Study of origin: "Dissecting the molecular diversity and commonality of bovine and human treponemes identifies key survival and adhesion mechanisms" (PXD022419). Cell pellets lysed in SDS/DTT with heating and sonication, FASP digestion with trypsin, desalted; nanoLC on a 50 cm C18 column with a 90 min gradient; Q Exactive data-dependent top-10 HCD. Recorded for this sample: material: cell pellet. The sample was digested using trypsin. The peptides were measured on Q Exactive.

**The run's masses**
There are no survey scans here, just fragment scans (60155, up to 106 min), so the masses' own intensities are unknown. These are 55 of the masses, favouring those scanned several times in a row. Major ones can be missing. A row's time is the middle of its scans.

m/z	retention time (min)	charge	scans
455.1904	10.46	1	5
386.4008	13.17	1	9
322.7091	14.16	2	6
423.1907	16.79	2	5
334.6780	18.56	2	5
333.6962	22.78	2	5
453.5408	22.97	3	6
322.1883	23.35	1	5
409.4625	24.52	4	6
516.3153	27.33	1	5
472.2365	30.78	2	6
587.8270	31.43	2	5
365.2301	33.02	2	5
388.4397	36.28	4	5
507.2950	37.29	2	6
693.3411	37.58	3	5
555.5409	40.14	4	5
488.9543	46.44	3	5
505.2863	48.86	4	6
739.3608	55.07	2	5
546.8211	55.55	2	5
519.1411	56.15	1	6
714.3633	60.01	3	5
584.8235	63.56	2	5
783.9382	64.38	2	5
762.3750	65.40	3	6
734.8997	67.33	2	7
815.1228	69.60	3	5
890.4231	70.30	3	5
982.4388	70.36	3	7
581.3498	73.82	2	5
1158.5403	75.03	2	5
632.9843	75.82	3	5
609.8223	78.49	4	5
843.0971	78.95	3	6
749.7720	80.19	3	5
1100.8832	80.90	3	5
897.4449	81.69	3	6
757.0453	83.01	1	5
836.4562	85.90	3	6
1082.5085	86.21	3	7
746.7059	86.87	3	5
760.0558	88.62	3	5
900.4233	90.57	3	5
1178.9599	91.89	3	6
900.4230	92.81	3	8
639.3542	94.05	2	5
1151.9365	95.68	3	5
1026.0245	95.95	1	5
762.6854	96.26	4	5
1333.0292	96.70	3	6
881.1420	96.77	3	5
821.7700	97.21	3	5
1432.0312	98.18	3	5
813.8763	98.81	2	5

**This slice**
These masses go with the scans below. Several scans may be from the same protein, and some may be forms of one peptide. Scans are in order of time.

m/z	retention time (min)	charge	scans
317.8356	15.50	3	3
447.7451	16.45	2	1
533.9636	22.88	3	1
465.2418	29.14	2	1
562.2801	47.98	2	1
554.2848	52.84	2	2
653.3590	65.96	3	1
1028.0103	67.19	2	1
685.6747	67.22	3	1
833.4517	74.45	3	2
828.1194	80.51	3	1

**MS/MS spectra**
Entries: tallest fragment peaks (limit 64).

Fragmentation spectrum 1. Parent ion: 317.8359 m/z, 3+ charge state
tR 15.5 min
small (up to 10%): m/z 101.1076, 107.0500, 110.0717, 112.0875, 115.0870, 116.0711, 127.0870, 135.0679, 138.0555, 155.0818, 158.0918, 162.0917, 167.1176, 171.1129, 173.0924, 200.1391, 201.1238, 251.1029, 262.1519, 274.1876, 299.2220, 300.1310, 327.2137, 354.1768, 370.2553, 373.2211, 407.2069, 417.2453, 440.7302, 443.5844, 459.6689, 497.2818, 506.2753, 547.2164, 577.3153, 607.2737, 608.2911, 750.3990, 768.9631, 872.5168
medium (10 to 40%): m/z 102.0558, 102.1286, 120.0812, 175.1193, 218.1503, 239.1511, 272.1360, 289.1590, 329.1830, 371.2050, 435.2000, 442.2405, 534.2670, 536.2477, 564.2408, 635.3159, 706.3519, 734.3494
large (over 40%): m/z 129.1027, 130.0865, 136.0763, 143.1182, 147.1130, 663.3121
Leading candidate: AVRDYEAK, probability 0.99
Source protein: Outer membrane protein (FUT82_11225, A0A0B7GUJ8, Treponema phagedenis)
Peaks accounted for: y1+ at 147.1130, y2+ at 218.1503, y7++ at 440.7302, b2+ at 171.1129, b3+ at 327.2137, b4+ at 442.2405, b6+ at 734.3494, y1-H2O+ at 129.1027, y1-NH3+ at 130.0865, y2-H2O+ at 200.1391, y2-NH3+ at 201.1238, y3-H2O+ at 329.1830, y5-H2O+ at 607.2737, a2+ at 143.1182, a3+ at 299.2220, a6+ at 706.3519, int(VRD) at 371.2050, int(RDY) at 435.2000, int(VRDY) at 534.2670, int(RDYE) at 564.2408, immonium K at 101.1076, immonium E at 102.0558, immonium R-NH3 at 112.0875, immonium Y at 136.0763

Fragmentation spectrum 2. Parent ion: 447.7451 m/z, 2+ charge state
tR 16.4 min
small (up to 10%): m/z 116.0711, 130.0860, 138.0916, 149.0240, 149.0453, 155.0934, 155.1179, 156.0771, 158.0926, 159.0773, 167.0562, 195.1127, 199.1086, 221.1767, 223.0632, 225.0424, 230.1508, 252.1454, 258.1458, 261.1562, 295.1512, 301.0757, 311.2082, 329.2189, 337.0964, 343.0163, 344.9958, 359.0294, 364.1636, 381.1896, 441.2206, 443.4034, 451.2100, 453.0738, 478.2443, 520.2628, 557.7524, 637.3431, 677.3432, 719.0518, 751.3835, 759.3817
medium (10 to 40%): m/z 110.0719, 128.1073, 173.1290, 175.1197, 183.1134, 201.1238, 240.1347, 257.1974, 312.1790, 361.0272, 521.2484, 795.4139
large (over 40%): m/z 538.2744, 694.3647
Leading candidate: VTGVPEHR, probability 0.99
Source protein: Peptide ABC transporter substrate-binding protein (FUT82_11305, A0AAE6IUE4, Treponema phagedenis)
Peaks accounted for: y1+ at 175.1197, y2+ at 312.1790, y3+ at 441.2206, y4+ at 538.2744, y5+ at 637.3431, y6+ at 694.3647, y7+ at 795.4139, b2+ at 201.1238, b3+ at 258.1458, y1-NH3+ at 158.0926, y2-NH3+ at 295.1512, y4-H2O+ at 520.2628, y4-NH3+ at 521.2484, y6-NH3+ at 677.3432, b2-H2O+ at 183.1134, b3-H2O+ at 240.1347, a2+ at 173.1290, a3+ at 230.1508, int(TG) at 159.0773, int(PEH) at 364.1636, immonium H at 110.0719

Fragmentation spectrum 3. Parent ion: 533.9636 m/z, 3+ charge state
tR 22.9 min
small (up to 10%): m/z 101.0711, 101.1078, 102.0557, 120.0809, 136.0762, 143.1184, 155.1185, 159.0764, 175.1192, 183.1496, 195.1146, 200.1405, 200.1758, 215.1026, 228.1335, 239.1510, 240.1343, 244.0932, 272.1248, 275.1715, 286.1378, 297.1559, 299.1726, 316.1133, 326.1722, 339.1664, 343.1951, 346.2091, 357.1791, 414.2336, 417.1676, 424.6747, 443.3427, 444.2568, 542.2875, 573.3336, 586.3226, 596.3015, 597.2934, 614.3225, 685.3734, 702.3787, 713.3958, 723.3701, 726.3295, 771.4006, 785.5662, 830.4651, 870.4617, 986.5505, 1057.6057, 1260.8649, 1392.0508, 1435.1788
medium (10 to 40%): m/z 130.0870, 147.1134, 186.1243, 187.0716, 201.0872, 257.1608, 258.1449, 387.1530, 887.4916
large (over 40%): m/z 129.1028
Leading candidate: KVDAEAVGKENIAQK, probability 0.99
Source protein: Outer membrane protein (FUT82_11225, A0A0B7GUJ8, Treponema phagedenis)
Peaks accounted for: y1+ at 147.1134, y2+ at 275.1715, y3+ at 346.2091, y5+ at 573.3336, y6+ at 702.3787, y7+ at 830.4651, y8+ at 887.4916, y8++ at 444.2568, y9+ at 986.5505, y10+ at 1057.6057, b3+ at 343.1951, b4+ at 414.2336, b6+ at 614.3225, b7+ at 713.3958, y1-H2O+ at 129.1028, y1-NH3+ at 130.0870, y2-H2O+ at 257.1608, y2-NH3+ at 258.1449, y8-NH3+ at 870.4617, b3-NH3+ at 326.1722, b6-H2O+ at 596.3015, b6-NH3+ at 597.2934, a1+ at 101.1078, a2+ at 200.1758, a6+ at 586.3226, int(AVG) at 228.1335, int(AEA) at 272.1248, int(VDA) at 286.1378, int(NIA) at 299.1726, int(DAE) at 316.1133, int(ENI-H2O) at 339.1664, int(ENI) at 357.1791, int(DAEA) at 387.1530, immonium Q at 101.0711, immonium E at 102.0557

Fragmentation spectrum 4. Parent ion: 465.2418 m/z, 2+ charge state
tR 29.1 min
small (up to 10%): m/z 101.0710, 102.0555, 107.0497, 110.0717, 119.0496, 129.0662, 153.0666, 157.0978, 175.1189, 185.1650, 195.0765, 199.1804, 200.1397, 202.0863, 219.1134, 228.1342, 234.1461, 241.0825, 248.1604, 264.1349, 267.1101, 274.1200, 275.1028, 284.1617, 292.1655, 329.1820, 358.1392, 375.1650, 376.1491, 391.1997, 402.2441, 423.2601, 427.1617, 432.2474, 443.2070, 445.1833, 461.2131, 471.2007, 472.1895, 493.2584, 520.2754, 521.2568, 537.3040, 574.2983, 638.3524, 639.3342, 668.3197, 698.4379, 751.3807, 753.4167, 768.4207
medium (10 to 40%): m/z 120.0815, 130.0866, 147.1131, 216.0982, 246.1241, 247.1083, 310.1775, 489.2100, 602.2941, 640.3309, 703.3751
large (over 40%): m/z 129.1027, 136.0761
Leading candidate: QYTNLYK, probability 0.99
Source protein: Tetratricopeptide repeat protein (FUT82_04095, A0A0B7GWY1, Treponema phagedenis)
Peaks accounted for: y1+ at 147.1131, y2+ at 310.1775, y3+ at 423.2601, y4+ at 537.3040, y5+ at 638.3524, y1-H2O+ at 129.1027, y1-NH3+ at 130.0866, y2-H2O+ at 292.1655, y4-NH3+ at 520.2754, b2-H2O+ at 274.1200, b2-NH3+ at 275.1028, b3-H2O+ at 375.1650, b3-NH3+ at 376.1491, b4-H2O+ at 489.2100, b5-H2O+ at 602.2941, a1+ at 101.0710, a2+ at 264.1349, int(NL-CO) at 200.1397, int(TN) at 216.0982, int(NL) at 228.1342, int(TNL) at 329.1820, int(NLY) at 391.1997, immonium Y at 136.0761

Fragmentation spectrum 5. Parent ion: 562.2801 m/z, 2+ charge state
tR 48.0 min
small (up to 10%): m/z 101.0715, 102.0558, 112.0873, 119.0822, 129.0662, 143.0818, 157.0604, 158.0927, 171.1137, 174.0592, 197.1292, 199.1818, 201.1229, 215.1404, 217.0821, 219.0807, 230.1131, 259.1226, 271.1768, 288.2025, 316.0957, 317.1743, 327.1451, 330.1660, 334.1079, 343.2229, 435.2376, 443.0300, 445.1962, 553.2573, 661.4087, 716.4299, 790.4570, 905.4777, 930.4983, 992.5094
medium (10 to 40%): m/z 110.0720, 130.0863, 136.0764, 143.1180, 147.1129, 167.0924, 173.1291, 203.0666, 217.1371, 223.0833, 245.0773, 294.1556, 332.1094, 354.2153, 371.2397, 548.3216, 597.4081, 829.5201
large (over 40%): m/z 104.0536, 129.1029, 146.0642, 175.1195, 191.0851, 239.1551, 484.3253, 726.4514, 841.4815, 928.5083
Leading candidate: MSDEIIM[+15.9949]LR, probability 0.99
Source protein: Outer membrane protein (FUT82_11225, A0A0B7GUJ8, Treponema phagedenis)
Peaks accounted for: y1+ at 175.1195, y2+ at 288.2025, y3+ at 435.2376, y4+ at 548.3216, y5+ at 661.4087, y6+ at 790.4570, y7+ at 905.4777, y8+ at 992.5094, b2+ at 219.0807, b3+ at 334.1079, y1-NH3+ at 158.0927, y2-NH3+ at 271.1768, y3-CH4SO+ at 371.2397, y4-CH4SO+ at 484.3253, y5-CH4SO+ at 597.4081, y6-CH4SO+ at 726.4514, y7-CH4SO+ at 841.4815, y8-CH4SO+ at 928.5083, b3-H2O+ at 316.0957, a2+ at 191.0851, int(SDE) at 332.1094, int(SDEI) at 445.1962, immonium E at 102.0558, immonium M at 104.0536, immonium R-NH3 at 112.0873

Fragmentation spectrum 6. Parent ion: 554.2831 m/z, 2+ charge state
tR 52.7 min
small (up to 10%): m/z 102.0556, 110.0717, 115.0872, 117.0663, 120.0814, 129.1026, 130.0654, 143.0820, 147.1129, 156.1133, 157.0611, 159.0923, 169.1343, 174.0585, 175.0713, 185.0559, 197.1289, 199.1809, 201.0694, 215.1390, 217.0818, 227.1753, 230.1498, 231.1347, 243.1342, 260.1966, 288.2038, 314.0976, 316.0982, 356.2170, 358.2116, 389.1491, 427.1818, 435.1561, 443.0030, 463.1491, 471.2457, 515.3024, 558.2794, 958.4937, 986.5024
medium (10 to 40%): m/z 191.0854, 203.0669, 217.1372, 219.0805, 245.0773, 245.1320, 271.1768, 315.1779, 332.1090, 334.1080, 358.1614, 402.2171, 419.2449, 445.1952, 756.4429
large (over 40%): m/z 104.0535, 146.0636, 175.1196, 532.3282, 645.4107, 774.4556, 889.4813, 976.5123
Compared with scan 5, this peptide measures about 15.99 Da lighter. Recurring here: scan 5's b2+, b3+, y1+ and y2+. Shifted by that mass: scan 5's y3+ to 419.2449, y4+ to 532.3282, y5+ to 645.4107, y6+ to 774.4556, y7+ to 889.4813.
Leading candidate: MSDEIIMLR, probability 0.99
Source protein: Outer membrane protein (FUT82_11225, A0A0B7GUJ8, Treponema phagedenis)
Peaks accounted for: y1+ at 175.1196, y2+ at 288.2038, y3+ at 419.2449, y4+ at 532.3282, y5+ at 645.4107, y6+ at 774.4556, y7+ at 889.4813, y8+ at 976.5123, b2+ at 219.0805, b3+ at 334.1080, b4+ at 463.1491, y2-NH3+ at 271.1768, y3-NH3+ at 402.2171, y4-NH3+ at 515.3024, y6-H2O+ at 756.4429, y8-H2O+ at 958.4937, b2-H2O+ at 201.0694, b3-H2O+ at 316.0982, a2+ at 191.0854, a4+ at 435.1561, int(SD-CO) at 175.0713, int(SD-H2O) at 185.0559, int(II-CO) at 199.1809, int(SD) at 203.0669, int(EI-CO) at 215.1390, int(DE-CO) at 217.0818, int(IM-CO) at 217.1372, int(II) at 227.1753, int(EI) at 243.1342, int(DE) at 245.0773, int(IM) at 245.1320, int(SDE-H2O) at 314.0976, int(SDE) at 332.1090, int(EII) at 356.2170, int(DEI) at 358.1614, int(SDEI) at 445.1952, int(DEII) at 471.2457, immonium E at 102.0556, immonium M at 104.0535

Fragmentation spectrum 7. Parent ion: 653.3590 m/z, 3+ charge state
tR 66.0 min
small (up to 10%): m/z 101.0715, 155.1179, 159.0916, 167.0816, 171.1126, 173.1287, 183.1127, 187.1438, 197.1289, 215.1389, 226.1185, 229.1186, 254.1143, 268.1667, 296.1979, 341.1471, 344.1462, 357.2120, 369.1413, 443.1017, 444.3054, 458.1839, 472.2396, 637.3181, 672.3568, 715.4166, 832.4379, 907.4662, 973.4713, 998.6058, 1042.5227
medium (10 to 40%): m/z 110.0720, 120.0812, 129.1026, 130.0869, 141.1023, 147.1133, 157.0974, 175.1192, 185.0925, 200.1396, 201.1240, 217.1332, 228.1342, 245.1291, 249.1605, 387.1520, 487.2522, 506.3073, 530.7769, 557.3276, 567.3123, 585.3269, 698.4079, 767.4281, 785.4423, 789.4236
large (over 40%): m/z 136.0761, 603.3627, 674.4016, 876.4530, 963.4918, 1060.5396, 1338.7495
Leading candidate: DLDKIISIPSSDAPFIAR, probability 0.99
Source protein: Tetratricopeptide repeat protein (FUT82_04095, A0A0B7GWY1, Treponema phagedenis)
Peaks accounted for: y1+ at 175.1192, y4+ at 506.3073, y5+ at 603.3627, y6+ at 674.4016, y7+ at 789.4236, y8+ at 876.4530, y9+ at 963.4918, y10+ at 1060.5396, y10++ at 530.7769, b2+ at 229.1186, b3+ at 344.1462, b4+ at 472.2396, b5+ at 585.3269, b6+ at 698.4079, b7+ at 785.4423, y10-H2O+ at 1042.5227, b5-H2O+ at 567.3123, b7-H2O+ at 767.4281, a2+ at 201.1240, a5+ at 557.3276, int(PS-CO) at 157.0974, int(PS-H2O) at 167.0816, int(PS) at 185.0925, int(PF-CO) at 217.1332, int(PF) at 245.1291, int(LDK) at 357.2120, int(PSSD) at 387.1520, immonium F at 120.0812

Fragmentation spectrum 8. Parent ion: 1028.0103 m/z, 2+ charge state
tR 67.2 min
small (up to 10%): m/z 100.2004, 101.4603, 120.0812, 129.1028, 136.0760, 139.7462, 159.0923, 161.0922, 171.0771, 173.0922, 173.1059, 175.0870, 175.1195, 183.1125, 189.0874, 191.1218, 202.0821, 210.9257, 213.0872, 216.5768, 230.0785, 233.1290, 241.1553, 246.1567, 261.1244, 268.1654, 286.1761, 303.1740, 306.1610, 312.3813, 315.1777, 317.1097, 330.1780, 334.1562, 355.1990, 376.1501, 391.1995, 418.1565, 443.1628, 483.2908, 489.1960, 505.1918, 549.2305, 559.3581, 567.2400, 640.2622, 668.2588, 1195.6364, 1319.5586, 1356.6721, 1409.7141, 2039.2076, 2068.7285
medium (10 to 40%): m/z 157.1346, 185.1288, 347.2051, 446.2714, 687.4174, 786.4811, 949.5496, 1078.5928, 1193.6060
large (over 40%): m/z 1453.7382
Leading candidate: LATSNDPYDEYVQLVTAR, probability 0.99
Source protein: Tetratricopeptide repeat protein (FUT82_04095, A0A0B7GWY1, Treponema phagedenis)
Peaks accounted for: y1+ at 175.1195, y2+ at 246.1567, y3+ at 347.2051, y4+ at 446.2714, y5+ at 559.3581, y6+ at 687.4174, y7+ at 786.4811, y8+ at 949.5496, y9+ at 1078.5928, y11+ at 1356.6721, y12+ at 1453.7382, b2+ at 185.1288, b3+ at 286.1761, y3-NH3+ at 330.1780, b3-H2O+ at 268.1654, b4-H2O+ at 355.1990, a2+ at 157.1346, int(TS-CO) at 161.0922, int(TS-H2O) at 171.0771, int(AT) at 173.0922, int(TS) at 189.0874, int(SN) at 202.0821, int(DP) at 213.0872, int(ND) at 230.0785, int(PY-CO) at 233.1290, int(PY) at 261.1244, int(SND) at 317.1097, int(DPY) at 376.1501, int(YVQ) at 391.1995, int(TSND) at 418.1565, int(PYDE) at 505.1918, int(PYDEY) at 668.2588, immonium Y at 136.0760

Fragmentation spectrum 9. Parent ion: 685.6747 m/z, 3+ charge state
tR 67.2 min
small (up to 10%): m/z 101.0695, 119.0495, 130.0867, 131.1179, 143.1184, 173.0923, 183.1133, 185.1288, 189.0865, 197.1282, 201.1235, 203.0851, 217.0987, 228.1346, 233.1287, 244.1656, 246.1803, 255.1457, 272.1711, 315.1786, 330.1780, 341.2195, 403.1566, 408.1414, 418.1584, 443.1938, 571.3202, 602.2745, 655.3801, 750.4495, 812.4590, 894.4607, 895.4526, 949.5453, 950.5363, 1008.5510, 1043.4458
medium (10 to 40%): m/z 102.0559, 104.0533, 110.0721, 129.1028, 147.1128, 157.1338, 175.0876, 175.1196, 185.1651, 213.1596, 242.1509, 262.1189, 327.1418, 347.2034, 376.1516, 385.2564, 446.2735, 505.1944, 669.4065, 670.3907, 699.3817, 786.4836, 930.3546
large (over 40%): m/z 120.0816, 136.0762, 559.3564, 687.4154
The same neutral mass as scan 8, in a different charge state and at about the same time. The peaks in common include scan 8's b2+, y1+, y3+, y4+, y5+, y6+, y7+ and y8+.
Leading candidate: LATSNDPYDEYVQLVTAR, probability 0.99
Source protein: Tetratricopeptide repeat protein (FUT82_04095, A0A0B7GWY1, Treponema phagedenis)
Peaks accounted for: y1+ at 175.1196, y3+ at 347.2034, y4+ at 446.2735, y5+ at 559.3564, y6+ at 687.4154, y7+ at 786.4836, y8+ at 949.5453, b2+ at 185.1288, b6+ at 602.2745, y3-NH3+ at 330.1780, y6-H2O+ at 669.4065, y6-NH3+ at 670.3907, a2+ at 157.1338, int(AT) at 173.0923, int(VT-H2O) at 183.1133, int(LV-CO) at 185.1651, int(TS) at 189.0865, int(VT) at 201.1235, int(LV) at 213.1596, int(VQ) at 228.1346, int(QL) at 242.1509, int(VQL) at 341.2195, int(DPY) at 376.1516, int(YDE) at 408.1414, int(TSND) at 418.1584, int(PYDE) at 505.1944, immonium Q at 101.0695, immonium E at 102.0559, immonium Y at 136.0762

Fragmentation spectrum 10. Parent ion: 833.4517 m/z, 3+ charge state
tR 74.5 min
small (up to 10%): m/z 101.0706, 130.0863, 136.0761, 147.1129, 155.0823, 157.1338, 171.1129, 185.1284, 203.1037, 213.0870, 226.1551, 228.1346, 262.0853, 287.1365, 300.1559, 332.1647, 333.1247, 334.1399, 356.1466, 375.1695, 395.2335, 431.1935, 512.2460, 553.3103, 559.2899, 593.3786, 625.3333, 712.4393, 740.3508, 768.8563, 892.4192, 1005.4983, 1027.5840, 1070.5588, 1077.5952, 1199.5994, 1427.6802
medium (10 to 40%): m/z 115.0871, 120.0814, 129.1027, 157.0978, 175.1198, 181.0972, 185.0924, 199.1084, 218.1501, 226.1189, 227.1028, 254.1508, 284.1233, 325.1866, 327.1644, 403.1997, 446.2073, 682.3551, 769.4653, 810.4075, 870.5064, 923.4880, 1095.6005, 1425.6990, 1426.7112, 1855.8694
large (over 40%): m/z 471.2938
Leading candidate: INM[+15.9949]ALFEGLVAIDPQTGGAIPGVAK, probability 0.99
Source protein: Peptide ABC transporter substrate-binding protein (FUT82_11305, A0AAE6IUE4, Treponema phagedenis)
Peaks accounted for: y1+ at 147.1129, y2+ at 218.1501, y5+ at 471.2938, y8+ at 712.4393, y9+ at 769.4653, y10+ at 870.5064, b2+ at 228.1346, b3+ at 375.1695, b4+ at 446.2073, b5+ at 559.2899, b8+ at 892.4192, b9+ at 1005.4983, y1-H2O+ at 129.1027, y1-NH3+ at 130.0863, y12-H2O+ at 1077.5952, int(PGV) at 254.1508, int(QTG) at 287.1365, int(EGL) at 300.1559, int(PGVA) at 325.1866, int(PQT) at 327.1644, int(M[+15.9949]AL) at 332.1647, int(NM[+15.9949]A) at 333.1247, int(FEG) at 334.1399, int(PQTGGA) at 512.2460, immonium Q at 101.0706, immonium F at 120.0814
Probably co-isolated: SPLPTFPEGFPEEFLQEYSKR (3+, m/z 833.41): y1+ at 175.1198, b2+ at 185.0924, y4+ at 553.3103, y5+ at 682.3551, y6+ at 810.4075, y8+ at 1070.5588, y9+ at 1199.5994, y11+ at 1425.6990

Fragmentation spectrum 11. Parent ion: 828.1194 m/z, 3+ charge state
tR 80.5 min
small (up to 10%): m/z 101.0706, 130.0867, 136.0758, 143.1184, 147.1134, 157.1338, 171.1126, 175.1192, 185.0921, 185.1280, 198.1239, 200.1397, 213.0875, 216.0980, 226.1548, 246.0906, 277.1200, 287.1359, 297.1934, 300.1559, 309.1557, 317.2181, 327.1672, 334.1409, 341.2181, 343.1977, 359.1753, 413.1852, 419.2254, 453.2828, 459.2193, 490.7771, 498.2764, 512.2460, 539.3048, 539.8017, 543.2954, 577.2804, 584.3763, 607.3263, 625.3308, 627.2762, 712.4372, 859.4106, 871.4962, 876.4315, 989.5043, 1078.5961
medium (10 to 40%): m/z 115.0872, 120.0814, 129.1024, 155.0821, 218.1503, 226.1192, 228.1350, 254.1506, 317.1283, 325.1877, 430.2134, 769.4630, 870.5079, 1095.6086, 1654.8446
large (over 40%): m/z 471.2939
Compared with scan 10, this peptide measures about 16.00 Da lighter. Recurring here: scan 10's b2+, y1+, y2+, y5+, y8+, y9+ and y10+. Shifted by that mass: that scan's b3+ to 359.1753, b4+ to 430.2134, b5+ to 543.2954, b8+ to 876.4315.
Leading candidate: INMALFEGLVAIDPQTGGAIPGVAK, probability 0.99
Source protein: Peptide ABC transporter substrate-binding protein (FUT82_11305, A0AAE6IUE4, Treponema phagedenis)
Peaks accounted for: y1+ at 147.1134, y2+ at 218.1503, y3+ at 317.2181, y5+ at 471.2939, y6+ at 584.3763, y8+ at 712.4372, y9+ at 769.4630, y10+ at 870.5079, y12+ at 1095.6086, b2+ at 228.1350, b3+ at 359.1753, b4+ at 430.2134, b5+ at 543.2954, b8+ at 876.4315, y1-H2O+ at 129.1024, y1-NH3+ at 130.0867, y11-H2O++ at 490.7771, y12-NH3+ at 1078.5961, y12-H2O++ at 539.3048, y12-NH3++ at 539.8017, b4-NH3+ at 413.1852, b8-NH3+ at 859.4106, a2+ at 200.1397, int(GL-CO) at 143.1184, int(PG) at 155.0821, int(AL-CO) at 157.1338, int(GL) at 171.1126, int(DP-CO) at 185.0921, int(AL) at 185.1280, int(PQ-CO) at 198.1239, int(DP) at 213.0875, int(TGG) at 216.0980, int(PQ) at 226.1192, int(NM) at 246.0906, int(PGV) at 254.1506, int(FE) at 277.1200, int(QTG) at 287.1359, int(EGL) at 300.1559, int(PQT-H2O) at 309.1557, int(NMA) at 317.1283, int(PGVA) at 325.1877, int(PQT) at 327.1672, int(FEG) at 334.1409, int(GLVA) at 341.2181, int(PQTGGA) at 512.2460, immonium Q at 101.0706, immonium F at 120.0814

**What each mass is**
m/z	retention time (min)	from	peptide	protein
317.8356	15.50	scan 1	AVRDYEAK	Outer membrane protein (A0A0B7GUJ8)
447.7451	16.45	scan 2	VTGVPEHR	Peptide ABC transporter substrate-binding protein (A0AAE6IUE4)
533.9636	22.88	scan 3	KVDAEAVGKENIAQK	Outer membrane protein (A0A0B7GUJ8)
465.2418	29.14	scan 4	QYTNLYK	Tetratricopeptide repeat protein (A0A0B7GWY1)
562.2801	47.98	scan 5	MSDEIIM[+15.9949]LR	Outer membrane protein (A0A0B7GUJ8)
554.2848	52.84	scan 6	MSDEIIMLR	Outer membrane protein (A0A0B7GUJ8)
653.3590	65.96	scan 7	DLDKIISIPSSDAPFIAR	Tetratricopeptide repeat protein (A0A0B7GWY1)
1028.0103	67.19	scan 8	LATSNDPYDEYVQLVTAR	Tetratricopeptide repeat protein (A0A0B7GWY1)
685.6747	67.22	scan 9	LATSNDPYDEYVQLVTAR	Tetratricopeptide repeat protein (A0A0B7GWY1)
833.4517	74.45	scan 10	INM[+15.9949]ALFEGLVAIDPQTGGAIPGVAK	Peptide ABC transporter substrate-binding protein (A0AAE6IUE4)
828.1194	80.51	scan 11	INMALFEGLVAIDPQTGGAIPGVAK	Peptide ABC transporter substrate-binding protein (A0AAE6IUE4)

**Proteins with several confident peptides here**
- Scans 1, 3, 5 and 6: 3 peptides of Outer membrane protein (FUT82_11225, A0A0B7GUJ8, Treponema phagedenis). These scans cover residues 43-50, 61-69 and 72-86 of its 171 residues.
- Scans 2, 10 and 11: 2 peptides of Peptide ABC transporter substrate-binding protein (FUT82_11305, A0AAE6IUE4, Treponema phagedenis). These scans cover residues 53-85 of its 529 residues.
- Scans 4, 7, 8 and 9: 3 peptides of Tetratricopeptide repeat protein (FUT82_04095, A0A0B7GWY1, Treponema phagedenis). These scans cover residues 64-81, 105-122 and 178-184 of its 349 residues.